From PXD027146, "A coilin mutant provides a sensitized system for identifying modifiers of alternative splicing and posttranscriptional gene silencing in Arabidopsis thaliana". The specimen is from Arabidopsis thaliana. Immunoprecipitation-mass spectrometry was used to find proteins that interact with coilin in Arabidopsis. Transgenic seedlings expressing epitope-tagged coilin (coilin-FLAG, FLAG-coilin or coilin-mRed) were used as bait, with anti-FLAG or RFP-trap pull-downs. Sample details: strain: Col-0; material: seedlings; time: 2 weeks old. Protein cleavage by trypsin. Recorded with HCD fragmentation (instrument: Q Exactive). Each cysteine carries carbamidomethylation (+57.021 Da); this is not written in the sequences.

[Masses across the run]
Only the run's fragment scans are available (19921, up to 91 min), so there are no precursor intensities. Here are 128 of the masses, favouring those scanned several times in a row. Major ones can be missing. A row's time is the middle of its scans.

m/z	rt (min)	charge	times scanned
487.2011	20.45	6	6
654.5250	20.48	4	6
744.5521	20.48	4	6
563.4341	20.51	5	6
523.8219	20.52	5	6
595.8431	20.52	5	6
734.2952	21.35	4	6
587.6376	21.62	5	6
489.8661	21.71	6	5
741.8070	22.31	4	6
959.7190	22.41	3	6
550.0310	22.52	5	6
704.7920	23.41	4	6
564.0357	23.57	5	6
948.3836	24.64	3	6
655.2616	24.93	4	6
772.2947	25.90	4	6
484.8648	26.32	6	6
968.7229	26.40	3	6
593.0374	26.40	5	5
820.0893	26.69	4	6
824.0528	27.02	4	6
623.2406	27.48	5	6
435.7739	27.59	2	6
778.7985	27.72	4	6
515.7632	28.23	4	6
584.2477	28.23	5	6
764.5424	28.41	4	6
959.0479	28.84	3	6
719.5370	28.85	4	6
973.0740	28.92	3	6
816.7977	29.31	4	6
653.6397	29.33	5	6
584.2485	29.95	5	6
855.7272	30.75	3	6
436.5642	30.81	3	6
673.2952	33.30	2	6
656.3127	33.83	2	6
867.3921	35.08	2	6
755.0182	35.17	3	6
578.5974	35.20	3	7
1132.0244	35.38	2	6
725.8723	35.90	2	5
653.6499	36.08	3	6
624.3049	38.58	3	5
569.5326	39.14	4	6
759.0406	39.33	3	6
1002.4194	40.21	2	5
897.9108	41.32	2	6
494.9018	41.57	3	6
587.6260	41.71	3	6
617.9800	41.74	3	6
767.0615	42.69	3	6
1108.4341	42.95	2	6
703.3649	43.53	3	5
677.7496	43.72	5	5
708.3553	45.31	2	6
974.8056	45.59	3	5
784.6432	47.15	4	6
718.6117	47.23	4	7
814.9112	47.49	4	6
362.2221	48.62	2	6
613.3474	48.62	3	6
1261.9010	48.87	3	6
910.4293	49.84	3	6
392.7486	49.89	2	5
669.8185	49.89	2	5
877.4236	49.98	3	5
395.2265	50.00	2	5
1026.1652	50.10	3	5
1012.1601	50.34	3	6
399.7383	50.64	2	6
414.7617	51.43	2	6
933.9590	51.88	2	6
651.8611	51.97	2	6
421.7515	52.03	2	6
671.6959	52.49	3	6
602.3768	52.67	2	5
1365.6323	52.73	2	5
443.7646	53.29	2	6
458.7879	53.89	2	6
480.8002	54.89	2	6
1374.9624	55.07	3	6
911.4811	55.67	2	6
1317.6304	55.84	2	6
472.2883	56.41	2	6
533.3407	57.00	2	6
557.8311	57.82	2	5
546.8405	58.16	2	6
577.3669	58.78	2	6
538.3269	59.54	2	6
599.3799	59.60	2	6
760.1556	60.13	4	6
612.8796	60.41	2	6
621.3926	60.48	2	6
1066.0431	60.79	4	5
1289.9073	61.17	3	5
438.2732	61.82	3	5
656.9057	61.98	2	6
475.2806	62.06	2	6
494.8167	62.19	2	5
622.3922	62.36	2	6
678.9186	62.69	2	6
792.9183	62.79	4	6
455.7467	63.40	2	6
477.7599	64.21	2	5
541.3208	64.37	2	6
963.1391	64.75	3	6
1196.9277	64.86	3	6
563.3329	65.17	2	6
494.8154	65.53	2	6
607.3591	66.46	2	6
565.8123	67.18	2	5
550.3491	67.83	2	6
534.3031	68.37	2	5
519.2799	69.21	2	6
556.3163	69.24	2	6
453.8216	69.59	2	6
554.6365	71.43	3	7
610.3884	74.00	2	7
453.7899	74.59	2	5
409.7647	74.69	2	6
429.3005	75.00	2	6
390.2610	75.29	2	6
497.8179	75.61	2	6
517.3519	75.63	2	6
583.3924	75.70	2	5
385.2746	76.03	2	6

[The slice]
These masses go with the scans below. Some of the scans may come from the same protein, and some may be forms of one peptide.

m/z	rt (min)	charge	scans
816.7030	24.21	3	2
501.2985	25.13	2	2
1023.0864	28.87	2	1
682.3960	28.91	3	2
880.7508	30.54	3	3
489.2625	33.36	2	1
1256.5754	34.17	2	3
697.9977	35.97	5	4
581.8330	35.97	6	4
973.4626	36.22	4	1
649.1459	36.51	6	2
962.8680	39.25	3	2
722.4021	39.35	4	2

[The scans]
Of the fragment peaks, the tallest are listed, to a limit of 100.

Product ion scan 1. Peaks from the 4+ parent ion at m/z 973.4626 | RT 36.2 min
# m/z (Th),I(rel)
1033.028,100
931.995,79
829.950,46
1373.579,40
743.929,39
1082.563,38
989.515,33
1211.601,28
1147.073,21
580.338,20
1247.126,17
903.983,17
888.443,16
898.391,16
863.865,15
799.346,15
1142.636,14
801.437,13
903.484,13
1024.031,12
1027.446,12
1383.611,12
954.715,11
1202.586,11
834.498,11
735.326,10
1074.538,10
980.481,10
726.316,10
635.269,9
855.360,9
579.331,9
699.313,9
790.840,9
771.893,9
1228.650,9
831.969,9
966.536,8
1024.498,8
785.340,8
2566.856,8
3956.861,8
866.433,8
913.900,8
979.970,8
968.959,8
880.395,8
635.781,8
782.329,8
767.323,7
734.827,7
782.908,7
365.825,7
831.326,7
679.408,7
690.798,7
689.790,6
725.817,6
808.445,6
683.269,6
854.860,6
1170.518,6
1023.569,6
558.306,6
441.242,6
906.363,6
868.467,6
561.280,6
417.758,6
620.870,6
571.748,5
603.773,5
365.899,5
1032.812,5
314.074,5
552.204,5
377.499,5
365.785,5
What each peak is:
y5 579.33
y7 +VR 834.50
y7++ 417.76
y10++ +PVE 580.34
y12++ +VV 679.41
y13++ +E 743.93
y14++ +D 801.44
y15++ +G 829.95
y16++ +F 903.48
y17++ +G 932.00
y18++ +D 989.52
y19++ +S 1033.03
y20++ +V 1082.56
y21++ +E 1147.07
y22++ +E 1211.60
y23++ +A 1247.13
b6 785.34
b8 +LE 1027.45
b10++ +NQ 635.27
b11++ +Q 699.31
b12++ +A 734.83
b13++ +E 799.35
b14++ +E 863.87
y10-NH3 1142.64
y11-H2O++ 620.87
y19-H2O++ 1024.03
y19-NH3++ 1024.50
y22-H2O++ 1202.59
b6-H2O 767.32
b7-H2O 880.40
b11-NH3++ 690.80
b12-H2O++ 725.82
b12-NH3++ 726.32
b13-NH3++ 790.84
b14-H2O++ 854.86
b14-NH3++ 855.36
p-NH3++++ 968.96
b12++ isotope 735.33
y16++ isotope 903.98
Best match: EKHCETLENQQAEEVSDGFGDEVVPVEVRPGHIR at M+1
ID confidence: 85%
Runners-up: -

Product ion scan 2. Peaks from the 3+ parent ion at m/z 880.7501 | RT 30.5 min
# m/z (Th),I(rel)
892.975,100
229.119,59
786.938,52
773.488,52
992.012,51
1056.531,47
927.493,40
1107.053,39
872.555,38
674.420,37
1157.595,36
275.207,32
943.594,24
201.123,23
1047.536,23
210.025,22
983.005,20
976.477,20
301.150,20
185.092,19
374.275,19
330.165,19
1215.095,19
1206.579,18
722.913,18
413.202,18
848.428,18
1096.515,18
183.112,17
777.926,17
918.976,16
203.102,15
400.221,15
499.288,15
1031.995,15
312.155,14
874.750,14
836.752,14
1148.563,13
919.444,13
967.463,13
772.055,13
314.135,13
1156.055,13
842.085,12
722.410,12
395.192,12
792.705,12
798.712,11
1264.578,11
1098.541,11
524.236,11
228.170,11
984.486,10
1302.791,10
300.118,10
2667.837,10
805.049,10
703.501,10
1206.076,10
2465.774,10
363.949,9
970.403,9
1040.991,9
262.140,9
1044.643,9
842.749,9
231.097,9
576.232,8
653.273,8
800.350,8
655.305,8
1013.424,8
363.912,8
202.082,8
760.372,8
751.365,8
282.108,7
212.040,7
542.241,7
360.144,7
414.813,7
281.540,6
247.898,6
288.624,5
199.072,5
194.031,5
What each peak is:
y2 +KK 275.21
y3 +V 374.28
y6 +SNV 674.42
y7 +V 773.49
y8 +V 872.56
y9 +A 943.59
y10 +T 1044.64
y13++ +REN 722.41
y14++ +E 786.94
y16++ +PD 892.98
y17++ +S(ph) 976.48
y18++ +E 1040.99
y20++ +TE 1156.06
y21++ +T 1206.58
b2 +LD 229.12
b3 +T 330.17
y14-H2O++ 777.93
y17-H3PO4++ 927.49
y17-H2O++ 967.46
y18-H3PO4++ 992.01
y18-H2O++ 1032.00
y19-H3PO4++ 1056.53
y19-H2O++ 1096.52
y20-H3PO4++ 1107.05
y22-H3PO4++ 1215.10
b3-H2O 312.16
b4-H2O 413.20
b5-H2O 542.24
b9-H3PO4 970.40
b14-H3PO4++ 800.35
a2 201.12
p-H2O+++ 874.75
int. TT-H2O 185.09
int. SN 202.08
int. TT 203.10
int. VK 228.17
int. TE 231.10
int. VSN 301.15
int. VVSN 400.22
y13++ isotope 722.91
Best match: LDTTEES(ph)PDERENTAVVSNVVKK
ID confidence: 99%
Runners-up: -

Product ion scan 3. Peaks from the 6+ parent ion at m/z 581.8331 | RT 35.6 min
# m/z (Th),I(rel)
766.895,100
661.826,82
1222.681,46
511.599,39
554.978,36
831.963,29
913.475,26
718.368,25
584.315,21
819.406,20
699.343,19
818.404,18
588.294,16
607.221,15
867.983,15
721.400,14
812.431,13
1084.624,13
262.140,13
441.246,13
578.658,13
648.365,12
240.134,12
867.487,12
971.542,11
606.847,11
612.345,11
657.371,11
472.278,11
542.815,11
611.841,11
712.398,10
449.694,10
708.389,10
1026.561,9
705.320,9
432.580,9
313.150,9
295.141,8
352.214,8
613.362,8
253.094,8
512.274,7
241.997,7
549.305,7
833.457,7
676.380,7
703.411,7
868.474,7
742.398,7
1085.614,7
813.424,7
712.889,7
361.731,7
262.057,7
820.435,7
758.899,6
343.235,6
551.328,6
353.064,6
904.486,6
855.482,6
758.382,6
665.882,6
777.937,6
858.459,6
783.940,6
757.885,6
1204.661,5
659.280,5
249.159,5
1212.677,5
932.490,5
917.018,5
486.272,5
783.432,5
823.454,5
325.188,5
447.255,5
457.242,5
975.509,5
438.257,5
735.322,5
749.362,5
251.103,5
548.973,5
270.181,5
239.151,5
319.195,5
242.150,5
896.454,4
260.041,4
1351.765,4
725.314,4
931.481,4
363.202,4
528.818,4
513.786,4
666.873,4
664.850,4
What each peak is:
y3 +ATK 319.20
y4 +Q 447.26
y5 +H 584.32
y6 +D 699.34
y7 +I 812.43
y8 +T 913.48
y8++ 457.24
y9 +I 1026.56
y9++ 513.79
y11 +PV 1222.68
y11++ 611.84
y14++ +SQK 783.43
y15++ +P 831.96
y15+++ 554.98
y16++ +A 867.49
y16+++ 578.66
y17++ +V 917.02
b3 +TKL 343.24
b4 +E 472.28
b7 +KEE 858.46
b8 +L 971.54
b8++ 486.27
b9 +L 1084.62
b9++ 542.82
b10 +Q 1212.68
b10++ 606.85
b11++ +T 657.37
b12++ +Q 721.40
b13++ +L 777.94
y8-NH3 896.45
y11-H2O 1204.66
y15-NH3++ 823.45
b11-H2O++ 648.37
b12-NH3++ 712.89
int. VVA 270.18
int. PSQ-H2O 295.14
int. PSQ 313.15
int. PSQK 441.25
y11++ isotope 612.35
y14++ isotope 783.94
y16++ isotope 867.98
Best match: TKLEKEELLQTQLVVAPSQKPVITIDHQATK
ID confidence: 99%
Runners-up: -

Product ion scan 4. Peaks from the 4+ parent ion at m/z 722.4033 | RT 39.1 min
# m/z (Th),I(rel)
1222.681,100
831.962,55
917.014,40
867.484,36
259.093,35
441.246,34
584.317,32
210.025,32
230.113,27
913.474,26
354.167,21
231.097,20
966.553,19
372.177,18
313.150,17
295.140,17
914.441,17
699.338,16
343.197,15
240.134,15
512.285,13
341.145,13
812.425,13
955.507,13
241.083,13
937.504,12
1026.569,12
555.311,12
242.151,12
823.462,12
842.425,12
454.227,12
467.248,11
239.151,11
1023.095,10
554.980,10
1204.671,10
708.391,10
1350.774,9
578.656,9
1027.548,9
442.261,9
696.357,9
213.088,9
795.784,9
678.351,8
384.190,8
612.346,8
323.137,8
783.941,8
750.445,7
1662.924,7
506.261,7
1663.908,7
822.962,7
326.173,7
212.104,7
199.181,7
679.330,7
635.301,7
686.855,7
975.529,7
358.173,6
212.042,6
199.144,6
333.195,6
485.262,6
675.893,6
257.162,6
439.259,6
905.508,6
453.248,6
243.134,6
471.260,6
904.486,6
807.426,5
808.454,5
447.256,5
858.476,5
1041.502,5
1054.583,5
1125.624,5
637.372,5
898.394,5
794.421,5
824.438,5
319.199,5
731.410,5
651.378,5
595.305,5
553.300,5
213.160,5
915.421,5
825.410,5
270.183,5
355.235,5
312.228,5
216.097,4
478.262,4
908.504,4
Compared with scan 3, this peptide measures about 599.37 Da lighter. The peaks in common include scan 3's y8, y9, y11, y15++, y15+++, y16++, y16+++ and y17++. Moved by the same mass: that scan's b7 to 259.09 (b2 here), b8 to 372.18 (b3 here), b9 to 485.26 (b4 here).
What each peak is:
y3 +ATK 319.20
y4 +Q 447.26
y5 +H 584.32
y6 +D 699.34
y7 +I 812.43
y8 +T 913.47
y9 +I 1026.57
y10 +V 1125.62
y11 +P 1222.68
y12 +K 1350.77
y12++ 675.89
y15 +PSQ 1662.92
y15++ 831.96
y15+++ 554.98
y16++ +A 867.48
y16+++ 578.66
y17++ +V 917.01
y18++ +V 966.55
y19++ +L 1023.10
b2 +EE 259.09
b3 +L 372.18
b4 +L 485.26
b7 +QTQ 842.43
b8 +L 955.51
b9 +V 1054.58
y7-H2O 794.42
y11-H2O 1204.67
y13-NH3++ 731.41
y15-H2O++ 822.96
y16-H2O++ 858.48
y17-NH3++ 908.50
b2-H2O 241.08
b3-H2O 354.17
b4-H2O 467.25
b5-H2O 595.31
b6-H2O 696.36
b7-NH3 825.41
b8-H2O 937.50
a2 231.10
int. VV 199.14
int. QT-H2O 212.10
int. LV 213.16
int. SQ 216.10
int. QT 230.11
int. LQ 242.15
int. EL 243.13
int. QK 257.16
int. VVA 270.18
int. PSQ-H2O 295.14
int. LVV 312.23
int. PSQ 313.15
int. LQT 343.20
int. LLQ 355.24
int. QTQ 358.17
int. APSQ 384.19
int. PSQK 441.25
int. LQTQ 471.26
int. PSQKPV 637.37
y15+++ isotope 555.31
y15-H2O++ isotope 823.46
Best match: EELLQTQLVVAPSQKPVITIDHQATK
ID confidence: 99%
Runners-up: -

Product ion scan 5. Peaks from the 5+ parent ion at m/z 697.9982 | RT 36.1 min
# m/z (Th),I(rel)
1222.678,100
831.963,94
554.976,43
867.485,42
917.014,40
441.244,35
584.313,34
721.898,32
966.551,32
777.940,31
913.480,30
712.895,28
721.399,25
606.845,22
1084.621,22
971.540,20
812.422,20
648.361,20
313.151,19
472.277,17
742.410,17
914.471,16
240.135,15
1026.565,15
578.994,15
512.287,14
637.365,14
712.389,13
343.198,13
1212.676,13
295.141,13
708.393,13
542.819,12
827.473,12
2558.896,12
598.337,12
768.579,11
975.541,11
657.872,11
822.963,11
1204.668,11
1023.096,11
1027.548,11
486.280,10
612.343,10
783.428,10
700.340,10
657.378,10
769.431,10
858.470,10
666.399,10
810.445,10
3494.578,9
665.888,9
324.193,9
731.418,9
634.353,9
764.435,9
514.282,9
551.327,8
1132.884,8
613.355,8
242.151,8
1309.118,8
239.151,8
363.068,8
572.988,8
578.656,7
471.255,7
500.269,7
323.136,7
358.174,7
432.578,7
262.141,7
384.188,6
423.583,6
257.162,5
Same neutral mass as scan 3, in a different charge state. The peaks in common include that scan's y9, y11, y14++, y15++, y15+++, y16++, y16+++ and y17++.
What each peak is:
y5 584.31
y7 +ID 812.42
y8 +T 913.48
y9 +I 1026.57
y11 +PV 1222.68
y14++ +SQK 783.43
y15++ +P 831.96
y15+++ 554.98
y16++ +A 867.49
y16+++ 578.66
y17++ +V 917.01
y18++ +V 966.55
y19++ +L 1023.10
b4 472.28
b7 +KEE 858.47
b8 +L 971.54
b8++ 486.28
b9 +L 1084.62
b9++ 542.82
b10 +Q 1212.68
b10++ 606.85
b11++ +T 657.38
b12++ +Q 721.40
b13++ +L 777.94
b14++ +V 827.47
y11-H2O 1204.67
y13-NH3++ 731.42
y15-H2O++ 822.96
b6-NH3 712.39
b10-NH3++ 598.34
b11-H2O++ 648.36
b12-NH3++ 712.90
b13-NH3++ 769.43
int. LQ 242.15
int. QK 257.16
int. PSQ-H2O 295.14
int. PSQ 313.15
int. LQT 343.20
int. QTQ 358.17
int. APSQ 384.19
int. PSQK 441.24
int. LQTQ 471.26
int. LEKE 500.27
int. PSQKPV 637.37
y16+++ isotope 578.99
b12++ isotope 721.90
Best match: TKLEKEELLQTQLVVAPSQKPVITIDHQATK
ID confidence: 99%
Runners-up: -

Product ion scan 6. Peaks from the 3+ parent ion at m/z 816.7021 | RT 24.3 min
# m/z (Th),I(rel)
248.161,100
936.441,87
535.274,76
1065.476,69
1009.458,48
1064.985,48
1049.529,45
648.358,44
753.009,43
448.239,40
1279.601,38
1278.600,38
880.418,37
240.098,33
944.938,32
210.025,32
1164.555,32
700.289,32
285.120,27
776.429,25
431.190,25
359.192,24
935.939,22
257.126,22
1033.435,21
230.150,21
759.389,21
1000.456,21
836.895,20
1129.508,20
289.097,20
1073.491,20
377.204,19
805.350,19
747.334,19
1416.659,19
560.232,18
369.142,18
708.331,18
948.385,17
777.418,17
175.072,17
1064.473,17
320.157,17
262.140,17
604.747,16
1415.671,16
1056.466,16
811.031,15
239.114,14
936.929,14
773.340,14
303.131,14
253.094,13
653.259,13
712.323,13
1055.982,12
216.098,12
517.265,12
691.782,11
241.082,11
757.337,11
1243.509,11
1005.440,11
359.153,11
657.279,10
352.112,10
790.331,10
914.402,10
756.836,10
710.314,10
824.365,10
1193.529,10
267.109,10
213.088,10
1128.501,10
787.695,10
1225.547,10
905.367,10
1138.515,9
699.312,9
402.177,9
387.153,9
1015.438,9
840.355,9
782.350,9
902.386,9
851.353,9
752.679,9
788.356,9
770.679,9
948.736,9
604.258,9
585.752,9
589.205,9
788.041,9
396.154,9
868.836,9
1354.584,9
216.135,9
What each peak is:
y2 +TK 248.16
y3 +E 377.20
y4 +A 448.24
y5 +S 535.27
y6 +L 648.36
y7 +Q 776.43
y8 +C 936.44
y9 +L 1049.53
y10 +D 1164.56
y11 +N 1278.60
y12 +H 1415.67
y12++ 708.33
y14++ +KE 836.90
y15++ +S 880.42
y16++ +E 944.94
y17++ +E 1009.46
y18++ +Q 1073.49
y20+++ +SQ 787.70
b2 +SS 175.07
b3 +Q 303.13
b4 +Q 431.19
b5 +E 560.23
b9 1033.44
b10++ +H 585.75
b12++ +ND 700.29
b13++ +L 756.84
y2-H2O 230.15
y3-H2O 359.19
y5-H2O 517.27
y7-NH3 759.39
y16-H2O++ 935.94
y17-H2O++ 1000.46
y18-H2O++ 1064.47
y18-NH3++ 1064.99
y19-H2O++ 1128.50
b3-H2O 285.12
b9-H2O 1015.44
b12-NH3++ 691.78
p-NH3+++ 811.03
int. SQ 216.10
int. SK 216.14
int. EH-CO 239.11
int. QQ 257.13
int. EH 267.11
int. CQ 289.10
int. QEE-H2O 369.14
int. QEE 387.15
b13++ isotope 757.34
y11 isotope 1279.60
Best match: SSQQEESKEHNDLCQLSAETK
ID confidence: 99%
Runners-up: -

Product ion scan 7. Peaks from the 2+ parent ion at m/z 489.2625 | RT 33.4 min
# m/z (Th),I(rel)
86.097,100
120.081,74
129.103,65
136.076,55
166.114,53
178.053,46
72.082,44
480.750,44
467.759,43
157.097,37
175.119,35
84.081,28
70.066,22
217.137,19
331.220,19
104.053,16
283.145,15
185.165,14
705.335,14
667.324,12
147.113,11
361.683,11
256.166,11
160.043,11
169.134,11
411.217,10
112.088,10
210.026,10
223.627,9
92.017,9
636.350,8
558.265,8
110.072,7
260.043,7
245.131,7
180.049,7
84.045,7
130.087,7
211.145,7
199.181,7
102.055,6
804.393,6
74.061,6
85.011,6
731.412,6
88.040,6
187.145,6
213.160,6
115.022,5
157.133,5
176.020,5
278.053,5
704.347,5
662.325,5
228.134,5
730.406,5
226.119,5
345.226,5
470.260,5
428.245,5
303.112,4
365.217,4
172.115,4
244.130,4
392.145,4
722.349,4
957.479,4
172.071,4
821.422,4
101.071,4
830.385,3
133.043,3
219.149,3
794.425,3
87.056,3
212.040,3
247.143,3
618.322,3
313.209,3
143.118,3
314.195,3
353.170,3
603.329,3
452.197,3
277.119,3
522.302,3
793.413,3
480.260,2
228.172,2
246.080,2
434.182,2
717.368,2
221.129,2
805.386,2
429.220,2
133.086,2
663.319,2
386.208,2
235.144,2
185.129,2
What each peak is:
y1 +R 175.12
y2 +R 331.22
y5++ +FED 361.68
y6 +V 821.42
y6++ 411.22
b1 +(carb)-L 157.10
b2 +V 256.17
y2-H2O 313.21
y2-NH3 314.20
y3-NH3 429.22
y4-NH3 558.27
y5-H2O 704.35
y5-NH3 705.34
y5-NH3++ 353.17
a1 129.10
a2 228.17
p-H2O++ 480.26
p-NH3++ 480.75
int. VF-CO 219.15
int. VF 247.14
int. FE 277.12
int. FED 392.15
immonium V 72.08
immonium E-H2O 84.05
immonium L/I 86.10
immonium D 88.04
immonium E 102.06
immonium R-NH3 112.09
immonium F 120.08
Best match: (carb)-LVFEDRR
ID confidence: 85%
Runners-up: -

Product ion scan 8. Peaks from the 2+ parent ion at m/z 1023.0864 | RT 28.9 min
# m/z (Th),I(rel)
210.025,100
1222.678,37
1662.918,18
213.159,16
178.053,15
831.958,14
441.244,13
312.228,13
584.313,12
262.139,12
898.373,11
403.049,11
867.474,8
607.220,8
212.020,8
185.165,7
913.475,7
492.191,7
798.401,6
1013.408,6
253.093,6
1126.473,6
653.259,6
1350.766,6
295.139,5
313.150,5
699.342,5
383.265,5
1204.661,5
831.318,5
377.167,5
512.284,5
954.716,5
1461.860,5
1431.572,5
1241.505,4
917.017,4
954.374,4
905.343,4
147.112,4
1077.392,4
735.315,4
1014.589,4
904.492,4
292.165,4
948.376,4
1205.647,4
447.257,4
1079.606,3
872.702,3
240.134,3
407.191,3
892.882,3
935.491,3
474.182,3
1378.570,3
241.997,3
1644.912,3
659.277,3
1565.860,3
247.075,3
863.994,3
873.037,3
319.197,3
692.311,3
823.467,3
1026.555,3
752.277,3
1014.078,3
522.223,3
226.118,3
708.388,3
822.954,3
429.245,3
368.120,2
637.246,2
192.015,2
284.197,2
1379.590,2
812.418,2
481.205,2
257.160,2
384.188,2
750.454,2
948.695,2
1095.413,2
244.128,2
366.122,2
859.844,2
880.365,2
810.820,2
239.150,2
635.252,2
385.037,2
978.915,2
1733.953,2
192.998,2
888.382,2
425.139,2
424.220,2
Against scan 4, the neutral mass is about 841.43 Da lighter. Recurring here: scan 4's y8, y9, y11, y12, y15, y15++, y16++ and y17++. Shifted by that mass: scan 4's b9 to 213.16 (b2 here).
What each peak is:
y1 +K 147.11
y3 +AT 319.20
y4 +Q 447.26
y5 +H 584.31
y6 +D 699.34
y7 +I 812.42
y8 +T 913.48
y9 +I 1026.56
y11 +PV 1222.68
y12 +K 1350.77
y14 +SQ 1565.86
y15 +P 1662.92
y15++ 831.96
y16 +A 1733.95
y16++ 867.47
y17++ +V 917.02
b2 +LV 213.16
b3 +V 312.23
b4 +A 383.27
b14 1461.86
b16++ +HQ 863.99
y4-H2O 429.25
y11-H2O 1204.66
y11-NH3 1205.65
y15-H2O 1644.91
y15-H2O++ 822.95
a2 185.17
p-H2O++ 1014.08
p-NH3++ 1014.59
int. PSQ-H2O 295.14
int. PSQ 313.15
int. APSQ 384.19
int. PSQK 441.24
Best match: LVVAPSQKPVITIDHQATK
ID confidence: 99%
Runners-up: -

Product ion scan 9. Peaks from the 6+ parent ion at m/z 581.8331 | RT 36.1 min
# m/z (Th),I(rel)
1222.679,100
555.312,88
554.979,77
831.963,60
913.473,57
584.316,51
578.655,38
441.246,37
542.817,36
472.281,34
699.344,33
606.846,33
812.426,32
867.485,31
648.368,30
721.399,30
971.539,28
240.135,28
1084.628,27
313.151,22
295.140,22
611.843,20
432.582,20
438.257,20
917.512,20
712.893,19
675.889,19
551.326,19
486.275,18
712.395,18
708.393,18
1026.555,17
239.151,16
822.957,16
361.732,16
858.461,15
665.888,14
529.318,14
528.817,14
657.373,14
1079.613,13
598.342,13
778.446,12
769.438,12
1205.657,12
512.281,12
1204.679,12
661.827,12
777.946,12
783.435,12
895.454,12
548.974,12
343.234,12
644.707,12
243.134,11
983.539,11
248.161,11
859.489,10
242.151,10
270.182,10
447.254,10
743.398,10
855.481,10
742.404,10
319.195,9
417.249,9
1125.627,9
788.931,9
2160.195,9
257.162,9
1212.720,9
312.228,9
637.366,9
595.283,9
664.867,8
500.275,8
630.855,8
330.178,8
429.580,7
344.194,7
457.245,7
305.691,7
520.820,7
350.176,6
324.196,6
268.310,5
Same precursor as scan 3. The peaks in common include scan 3's y9, y11, y11++, y14++, y15++, y15+++, y16++ and y16+++.
What each peak is:
y2 +TK 248.16
y3 +A 319.20
y4 +Q 447.25
y5 +H 584.32
y6 +D 699.34
y6++ 350.18
y7 +I 812.43
y8 +T 913.47
y8++ 457.25
y9 +I 1026.56
y10 +V 1125.63
y11 +P 1222.68
y11++ 611.84
y12++ +K 675.89
y14++ +SQ 783.44
y15++ +P 831.96
y15+++ 554.98
y16++ +A 867.49
y16+++ 578.66
y18+++ +VV 644.71
b3 +TKL 343.23
b4 +E 472.28
b7 +KEE 858.46
b8 +L 971.54
b8++ 486.28
b9 +L 1084.63
b9++ 542.82
b10++ +Q 606.85
b11++ +T 657.37
b12++ +Q 721.40
b13++ +L 777.95
y8-H2O 895.45
y11-H2O 1204.68
y11-NH3 1205.66
y15-H2O++ 822.96
b6-NH3 712.40
b11-H2O++ 648.37
b12-NH3++ 712.89
b13-NH3++ 769.44
int. LQ 242.15
int. LE 243.13
int. QK 257.16
int. VVA 270.18
int. PSQ-H2O 295.14
int. LVV 312.23
int. PSQ 313.15
int. SQK 344.19
int. PSQK 441.25
int. LEKE 500.28
int. PSQKPV 637.37
y15+++ isotope 555.31
b13++ isotope 778.45
Best match: TKLEKEELLQTQLVVAPSQKPVITIDHQATK
ID confidence: 99%
Runners-up: -

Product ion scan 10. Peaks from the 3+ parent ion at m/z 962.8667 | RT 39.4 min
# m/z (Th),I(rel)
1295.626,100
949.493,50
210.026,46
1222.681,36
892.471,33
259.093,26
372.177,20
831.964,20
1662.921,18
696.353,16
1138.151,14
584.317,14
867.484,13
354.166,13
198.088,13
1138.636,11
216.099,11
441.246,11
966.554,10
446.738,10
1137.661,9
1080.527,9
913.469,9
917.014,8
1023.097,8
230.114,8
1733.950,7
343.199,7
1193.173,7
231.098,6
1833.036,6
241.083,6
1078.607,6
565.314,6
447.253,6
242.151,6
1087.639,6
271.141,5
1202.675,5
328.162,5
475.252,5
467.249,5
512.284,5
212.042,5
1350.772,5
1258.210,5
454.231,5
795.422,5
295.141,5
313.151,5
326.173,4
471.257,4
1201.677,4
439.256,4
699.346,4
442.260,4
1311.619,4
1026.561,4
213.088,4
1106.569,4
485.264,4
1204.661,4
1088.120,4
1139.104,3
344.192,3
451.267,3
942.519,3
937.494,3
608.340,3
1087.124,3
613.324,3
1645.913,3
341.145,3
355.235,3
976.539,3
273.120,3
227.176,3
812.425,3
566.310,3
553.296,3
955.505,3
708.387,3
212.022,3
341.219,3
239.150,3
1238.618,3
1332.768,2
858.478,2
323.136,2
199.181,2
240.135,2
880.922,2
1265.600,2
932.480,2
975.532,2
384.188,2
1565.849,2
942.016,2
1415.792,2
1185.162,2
Same neutral mass as scan 4, at another charge and at about the same time. Shared peaks include scan 4's y11, y12, y15, y15++, y16++, y17++, y18++ and y19++.
What each peak is:
y4 447.25
y5 +H 584.32
y6 +D 699.35
y7 +I 812.43
y8 +T 913.47
y9 +I 1026.56
y11 +PV 1222.68
y12 +K 1350.77
y14 +SQ 1565.85
y15 +P 1662.92
y15++ 831.96
y16 +A 1733.95
y16++ 867.48
y17 +V 1833.04
y17++ 917.01
y18++ +V 966.55
y19++ +L 1023.10
y20++ +Q 1087.12
y21++ +T 1137.66
y22++ +Q 1201.68
y23++ +L 1258.21
b2 +EE 259.09
b3 +L 372.18
b4 +L 485.26
b5 +Q 613.32
b8 +TQL 955.51
y5-H2O 566.31
y11-H2O 1204.66
y12-H2O 1332.77
y15-NH3 1645.91
y16-H2O++ 858.48
y20-NH3++ 1078.61
y22-NH3++ 1193.17
b2-H2O 241.08
b3-H2O 354.17
b4-H2O 467.25
b6-H2O 696.35
b8-H2O 937.49
a2 231.10
int. PSQ-H2O 295.14
int. PSQ 313.15
int. QLV 341.22
int. LQT 343.20
int. SQK 344.19
int. LLQ 355.24
int. APSQ 384.19
int. PSQK 441.25
int. LQTQ 471.26
Best match: EELLQTQLVVAPSQKPVITIDHQATK
ID confidence: 99%
Runners-up: -

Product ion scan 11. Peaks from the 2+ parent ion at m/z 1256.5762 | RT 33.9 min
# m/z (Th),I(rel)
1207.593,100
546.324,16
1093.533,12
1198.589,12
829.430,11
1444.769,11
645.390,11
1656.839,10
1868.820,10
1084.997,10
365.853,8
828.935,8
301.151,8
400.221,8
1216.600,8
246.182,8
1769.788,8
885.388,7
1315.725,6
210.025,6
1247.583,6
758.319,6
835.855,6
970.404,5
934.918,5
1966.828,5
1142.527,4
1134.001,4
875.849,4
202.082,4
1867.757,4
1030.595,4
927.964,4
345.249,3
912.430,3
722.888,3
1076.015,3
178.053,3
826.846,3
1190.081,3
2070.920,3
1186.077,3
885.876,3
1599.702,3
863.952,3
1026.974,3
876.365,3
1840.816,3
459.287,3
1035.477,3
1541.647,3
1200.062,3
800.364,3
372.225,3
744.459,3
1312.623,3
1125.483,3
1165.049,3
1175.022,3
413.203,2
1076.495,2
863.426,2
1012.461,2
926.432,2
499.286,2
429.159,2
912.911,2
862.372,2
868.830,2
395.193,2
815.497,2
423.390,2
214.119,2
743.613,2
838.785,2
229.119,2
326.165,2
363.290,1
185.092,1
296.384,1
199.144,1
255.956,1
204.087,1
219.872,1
Against scan 2, the neutral mass is about 128.09 Da lighter. The peaks in common include that scan's b2. Moved by the same mass: that scan's y3 to 246.18 (y2 here), y6 to 546.32 (y5 here), y7 to 645.39 (y6 here), y8 to 744.46 (y7 here), y9 to 815.50 (y8 here).
What each peak is:
y2 +VK 246.18
y3 +V 345.25
y4 +N 459.29
y5 +S 546.32
y6 +V 645.39
y7 +V 744.46
y8 +A 815.50
y10 +NT 1030.60
y12 +RE 1315.73
y13 +E 1444.77
y13++ 722.89
y15 +PD 1656.84
y15++ 828.94
y16++ +S(ph) 912.43
y20++ 1142.53
b2 +LD 229.12
b16 1867.76
b17 +V 1966.83
b20++ +SNV 1134.00
y16-H3PO4++ 863.43
y17-H3PO4++ 927.96
y20-H3PO4++ 1093.53
b4-H2O 413.20
b7-H3PO4 758.32
b9-H3PO4 970.40
b14-H3PO4 1599.70
b15-H3PO4++ 835.86
b15-H2O++ 875.85
b16-H3PO4 1769.79
b16-H3PO4++ 885.39
b17-H3PO4 1868.82
b17-H3PO4++ 934.92
b19-H3PO4++ 1035.48
b20-H3PO4++ 1085.00
b20-NH3++ 1125.48
b21-NH3++ 1175.02
p-H3PO4++ 1207.59
p-H2O++ 1247.58
int. VV 199.14
int. SN 202.08
int. NV 214.12
int. VSN 301.15
int. VVSN 400.22
y15++ isotope 829.43
Best match: LDTTEES(ph)PDERENTAVVSNVVK
ID confidence: 99%
Runners-up: -

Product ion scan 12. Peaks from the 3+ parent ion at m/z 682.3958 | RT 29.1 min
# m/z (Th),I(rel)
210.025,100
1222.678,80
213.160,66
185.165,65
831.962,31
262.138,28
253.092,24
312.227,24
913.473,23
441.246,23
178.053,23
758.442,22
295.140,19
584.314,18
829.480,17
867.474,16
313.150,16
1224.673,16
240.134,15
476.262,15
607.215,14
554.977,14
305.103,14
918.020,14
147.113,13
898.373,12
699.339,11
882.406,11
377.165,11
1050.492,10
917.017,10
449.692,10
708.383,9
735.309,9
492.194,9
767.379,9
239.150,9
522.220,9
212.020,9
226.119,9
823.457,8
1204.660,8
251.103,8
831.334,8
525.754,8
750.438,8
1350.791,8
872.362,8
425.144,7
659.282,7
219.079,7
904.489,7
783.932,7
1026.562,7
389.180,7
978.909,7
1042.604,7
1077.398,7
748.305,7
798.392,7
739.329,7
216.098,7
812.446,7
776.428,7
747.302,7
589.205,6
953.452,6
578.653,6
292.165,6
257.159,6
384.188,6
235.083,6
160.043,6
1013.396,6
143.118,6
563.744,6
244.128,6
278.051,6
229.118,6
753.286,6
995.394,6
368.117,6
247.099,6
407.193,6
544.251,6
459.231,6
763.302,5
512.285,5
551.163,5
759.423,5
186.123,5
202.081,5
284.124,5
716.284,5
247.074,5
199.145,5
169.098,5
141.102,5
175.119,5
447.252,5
The same neutral mass as scan 8, in a different charge state and at about the same time. The peaks in common include scan 8's y6, y8, y9, y11, y12, y15++, y16++ and y17++.
What each peak is:
y1 +K 147.11
y4 +QAT 447.25
y5 +H 584.31
y6 +D 699.34
y8 +TI 913.47
y9 +I 1026.56
y11 +PV 1222.68
y12 +K 1350.79
y15++ +PSQ 831.96
y16++ +A 867.47
y16+++ 578.65
y17++ +V 917.02
b2 +LV 213.16
b3 +V 312.23
y11-H2O 1204.66
y15-NH3++ 823.46
a2 185.17
int. PSQ-H2O 295.14
int. PSQ 313.15
int. APSQ 384.19
int. PSQK 441.25
Best match: LVVAPSQKPVITIDHQATK
ID confidence: 99%
Runners-up: -

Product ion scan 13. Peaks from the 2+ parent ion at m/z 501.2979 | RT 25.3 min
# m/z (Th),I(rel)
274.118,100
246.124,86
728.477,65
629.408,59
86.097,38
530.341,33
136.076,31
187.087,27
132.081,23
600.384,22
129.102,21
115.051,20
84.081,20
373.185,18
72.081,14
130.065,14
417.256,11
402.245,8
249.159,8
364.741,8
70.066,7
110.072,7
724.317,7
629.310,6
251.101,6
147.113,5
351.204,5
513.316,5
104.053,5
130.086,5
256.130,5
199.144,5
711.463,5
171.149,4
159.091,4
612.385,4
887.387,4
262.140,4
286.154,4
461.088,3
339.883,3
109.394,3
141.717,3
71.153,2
What each peak is:
y1 +K 147.11
y3 +NR 417.26
y4 +L 530.34
y5 +V 629.41
y6 +V 728.48
y6++ 364.74
b2 +SW 274.12
b3 +V 373.19
y1-H2O 129.10
y1-NH3 130.09
y4-NH3 513.32
y5-NH3 612.39
a2 246.12
int. VV-CO 171.15
int. VV 199.14
int. WV 286.15
immonium V 72.08
immonium K-NH3 84.08
immonium L/I 86.10
immonium W 159.09
Best match: SWVVLNRK
ID confidence: 99%
Runners-up: -

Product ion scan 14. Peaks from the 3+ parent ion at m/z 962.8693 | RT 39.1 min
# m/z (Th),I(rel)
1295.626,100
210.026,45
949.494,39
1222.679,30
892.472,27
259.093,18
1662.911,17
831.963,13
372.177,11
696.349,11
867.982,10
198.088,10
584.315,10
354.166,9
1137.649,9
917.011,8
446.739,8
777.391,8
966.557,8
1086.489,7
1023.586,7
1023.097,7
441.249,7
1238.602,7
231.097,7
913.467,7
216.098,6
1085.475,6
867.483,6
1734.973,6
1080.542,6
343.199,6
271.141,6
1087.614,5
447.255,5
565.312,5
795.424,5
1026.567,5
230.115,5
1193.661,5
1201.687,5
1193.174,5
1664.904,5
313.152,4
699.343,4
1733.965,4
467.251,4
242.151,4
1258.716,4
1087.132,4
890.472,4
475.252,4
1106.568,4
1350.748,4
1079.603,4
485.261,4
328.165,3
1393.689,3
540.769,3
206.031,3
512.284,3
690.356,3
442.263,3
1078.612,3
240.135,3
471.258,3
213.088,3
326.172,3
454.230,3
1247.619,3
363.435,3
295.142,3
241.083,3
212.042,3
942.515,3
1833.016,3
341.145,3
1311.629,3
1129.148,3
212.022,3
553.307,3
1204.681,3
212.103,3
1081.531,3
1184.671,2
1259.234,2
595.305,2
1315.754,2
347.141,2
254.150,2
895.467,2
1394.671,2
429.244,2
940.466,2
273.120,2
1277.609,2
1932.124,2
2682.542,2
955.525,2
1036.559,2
Same neutral mass as scan 4, in a different charge state and at about the same time. Recurring here: that scan's y11, y12, y15, y15++, y16++, y17++, y18++ and y19++.
What each peak is:
y4 447.26
y5 +H 584.32
y6 +D 699.34
y8 +TI 913.47
y9 +I 1026.57
y11 +PV 1222.68
y12 +K 1350.75
y15 +PSQ 1662.91
y15++ 831.96
y16 +A 1733.97
y16++ 867.48
y17 +V 1833.02
y17++ 917.01
y18 +V 1932.12
y18++ 966.56
y19++ +L 1023.10
y20++ +Q 1087.13
y21++ +T 1137.65
y22++ +Q 1201.69
b2 +EE 259.09
b3 +L 372.18
b4 +L 485.26
b8 955.53
b15 1664.90
y4-H2O 429.24
y8-H2O 895.47
y11-H2O 1204.68
y20-NH3++ 1078.61
y21-NH3++ 1129.15
y22-NH3++ 1193.17
b2-H2O 241.08
b3-H2O 354.17
b4-H2O 467.25
b5-H2O 595.31
b6-H2O 696.35
b9-H2O 1036.56
a2 231.10
int. PSQ-H2O 295.14
int. PSQ 313.15
int. LQT 343.20
int. PSQK 441.25
int. TQLV 442.26
int. LQTQ 471.26
y16++ isotope 867.98
y16 isotope 1734.97
Best match: EELLQTQLVVAPSQKPVITIDHQATK
ID confidence: 99%
Runners-up: -

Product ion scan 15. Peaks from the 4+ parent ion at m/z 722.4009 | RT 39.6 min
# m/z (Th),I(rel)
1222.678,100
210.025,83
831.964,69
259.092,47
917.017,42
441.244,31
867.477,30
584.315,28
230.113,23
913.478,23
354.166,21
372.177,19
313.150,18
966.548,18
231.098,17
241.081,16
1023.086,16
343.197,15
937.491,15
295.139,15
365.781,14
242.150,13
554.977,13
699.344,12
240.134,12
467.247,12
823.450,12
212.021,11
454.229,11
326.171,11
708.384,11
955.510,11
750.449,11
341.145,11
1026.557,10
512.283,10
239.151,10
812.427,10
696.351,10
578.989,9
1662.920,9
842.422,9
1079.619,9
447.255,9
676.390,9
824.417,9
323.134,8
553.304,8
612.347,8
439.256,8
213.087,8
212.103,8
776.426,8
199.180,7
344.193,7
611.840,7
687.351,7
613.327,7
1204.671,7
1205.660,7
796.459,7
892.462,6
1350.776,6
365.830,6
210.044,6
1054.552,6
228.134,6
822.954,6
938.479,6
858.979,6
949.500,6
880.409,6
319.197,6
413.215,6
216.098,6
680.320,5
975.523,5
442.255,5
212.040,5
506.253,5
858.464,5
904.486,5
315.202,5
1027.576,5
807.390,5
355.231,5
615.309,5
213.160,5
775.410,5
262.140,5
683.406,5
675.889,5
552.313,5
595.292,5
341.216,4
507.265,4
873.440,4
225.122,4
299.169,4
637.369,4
The same neutral mass as scan 10, in a different charge state and at about the same time. Shared peaks include that scan's y11, y12, y15, y15++, y16++, y17++, y18++ and y19++.
What each peak is:
y3 +ATK 319.20
y4 +Q 447.26
y5 +H 584.32
y6 +D 699.34
y7 +I 812.43
y8 +T 913.48
y9 +I 1026.56
y11 +PV 1222.68
y11++ 611.84
y12 +K 1350.78
y12++ 675.89
y15 +PSQ 1662.92
y15++ 831.96
y15+++ 554.98
y16++ +A 867.48
y17++ +V 917.02
y18++ +V 966.55
y19++ +L 1023.09
b2 +EE 259.09
b3 +L 372.18
b5 +LQ 613.33
b7 +TQ 842.42
b8 +L 955.51
y11-H2O 1204.67
y11-NH3 1205.66
y15-H2O++ 822.95
y15-NH3++ 823.45
y16-H2O++ 858.46
y16-NH3++ 858.98
b2-H2O 241.08
b3-H2O 354.17
b4-H2O 467.25
b6-H2O 696.35
b7-H2O 824.42
b8-H2O 937.49
b8-NH3 938.48
a2 231.10
int. QT-H2O 212.10
int. LV 213.16
int. SQ 216.10
int. QT 230.11
int. LQ 242.15
int. PSQ-H2O 295.14
int. PSQ 313.15
int. QLV 341.22
int. LQT 343.20
int. SQK 344.19
int. LLQ 355.23
int. PSQK 441.24
int. PSQKPV 637.37
y11++ isotope 612.35
Best match: EELLQTQLVVAPSQKPVITIDHQATK
ID confidence: 99%
Runners-up: -

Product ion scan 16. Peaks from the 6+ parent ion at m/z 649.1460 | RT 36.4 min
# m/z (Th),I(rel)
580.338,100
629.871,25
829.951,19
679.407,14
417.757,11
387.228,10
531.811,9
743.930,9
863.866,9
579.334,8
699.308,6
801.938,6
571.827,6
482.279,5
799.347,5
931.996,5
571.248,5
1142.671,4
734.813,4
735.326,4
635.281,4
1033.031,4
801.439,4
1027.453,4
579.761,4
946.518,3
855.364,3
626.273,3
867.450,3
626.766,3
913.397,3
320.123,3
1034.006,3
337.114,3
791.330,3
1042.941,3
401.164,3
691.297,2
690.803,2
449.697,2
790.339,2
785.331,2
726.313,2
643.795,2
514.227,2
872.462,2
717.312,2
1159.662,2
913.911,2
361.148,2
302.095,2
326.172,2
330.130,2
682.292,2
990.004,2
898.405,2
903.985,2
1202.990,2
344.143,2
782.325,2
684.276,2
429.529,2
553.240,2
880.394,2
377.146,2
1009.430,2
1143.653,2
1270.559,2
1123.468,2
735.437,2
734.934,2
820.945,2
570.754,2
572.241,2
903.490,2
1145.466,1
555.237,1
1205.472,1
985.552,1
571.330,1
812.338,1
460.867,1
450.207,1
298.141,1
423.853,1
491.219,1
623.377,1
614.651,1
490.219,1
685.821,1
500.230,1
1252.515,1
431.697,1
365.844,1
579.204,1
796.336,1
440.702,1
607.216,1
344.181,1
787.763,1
What each peak is:
y4 482.28
y5 +P 579.33
y6 +R 735.44
y7++ +V 417.76
y9++ +VE 531.81
y10 +P 1159.66
y10++ 580.34
y10+++ 387.23
y11++ +V 629.87
y12++ +V 679.41
y13++ +E 743.93
y14++ +D 801.44
y15++ +G 829.95
y16++ +F 903.49
y17++ +G 932.00
y19++ +SD 1033.03
b4 555.24
b5 +E 684.28
b6 +T 785.33
b7 +L 898.41
b8 +E 1027.45
b8++ 514.23
b9++ +N 571.25
b10++ +Q 635.28
b10+++ 423.85
b11++ +Q 699.31
b12++ +A 734.81
b12+++ 490.22
b13++ +E 799.35
b14++ +E 863.87
b15++ +V 913.40
b18++ +SDG 1042.94
y8-NH3 946.52
y10-H2O++ 571.33
y10-NH3++ 571.83
y13-H2O++ 734.93
y15-H2O++ 820.95
b7-H2O 880.39
b7-H2O++ 440.70
b8-H2O 1009.43
b9-H2O 1123.47
b10-NH3 1252.52
b10-H2O++ 626.27
b10-NH3++ 626.77
b11-NH3++ 690.80
b12-NH3++ 726.31
b13-H2O++ 790.34
b14-NH3++ 855.36
int. GDE 302.10
int. DGF 320.12
int. PVE 326.17
int. AEE 330.13
int. DEV 344.14
int. ETL 344.18
int. DGFG 377.15
int. GDEV 401.16
y14++ isotope 801.94
y16++ isotope 903.99
Best match: EKHCETLENQQAEEVSDGFGDEVVPVEVRPGHIR
ID confidence: 99%
Runners-up: -

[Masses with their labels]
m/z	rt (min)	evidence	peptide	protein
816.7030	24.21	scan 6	SSQQEESKEHNDLCQLSAETK	COIL
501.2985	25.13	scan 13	SWVVLNRK	COIL
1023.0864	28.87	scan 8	LVVAPSQKPVITIDHQATK	COIL
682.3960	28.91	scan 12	LVVAPSQKPVITIDHQATK	COIL
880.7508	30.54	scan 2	LDTTEES(ph)PDERENTAVVSNVVKK	COIL
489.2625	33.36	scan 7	(carb)-LVFEDRR	COIL
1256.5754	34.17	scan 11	LDTTEES(ph)PDERENTAVVSNVVK	COIL
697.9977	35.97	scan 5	TKLEKEELLQTQLVVAPSQKPVITIDHQATK	COIL
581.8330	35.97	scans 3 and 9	TKLEKEELLQTQLVVAPSQKPVITIDHQATK	COIL
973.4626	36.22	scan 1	EKHCETLENQQAEEVSDGFGDEVVPVEVRPGHIR at M+1	COIL
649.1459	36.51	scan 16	EKHCETLENQQAEEVSDGFGDEVVPVEVRPGHIR	COIL
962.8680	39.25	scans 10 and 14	EELLQTQLVVAPSQKPVITIDHQATK	COIL
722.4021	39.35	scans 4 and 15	EELLQTQLVVAPSQKPVITIDHQATK	COIL

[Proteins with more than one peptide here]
- Scans 1, 2, 3, 4, 5, 6, 7, 8, 9, 10, 11, 12, 13, 14, 15 and 16: 9 peptides of Coilin (COIL, Q8RWK8). These scans cover residues 10-16, 30-37, 181-203, 234-254 and 275-339 of its 608 residues.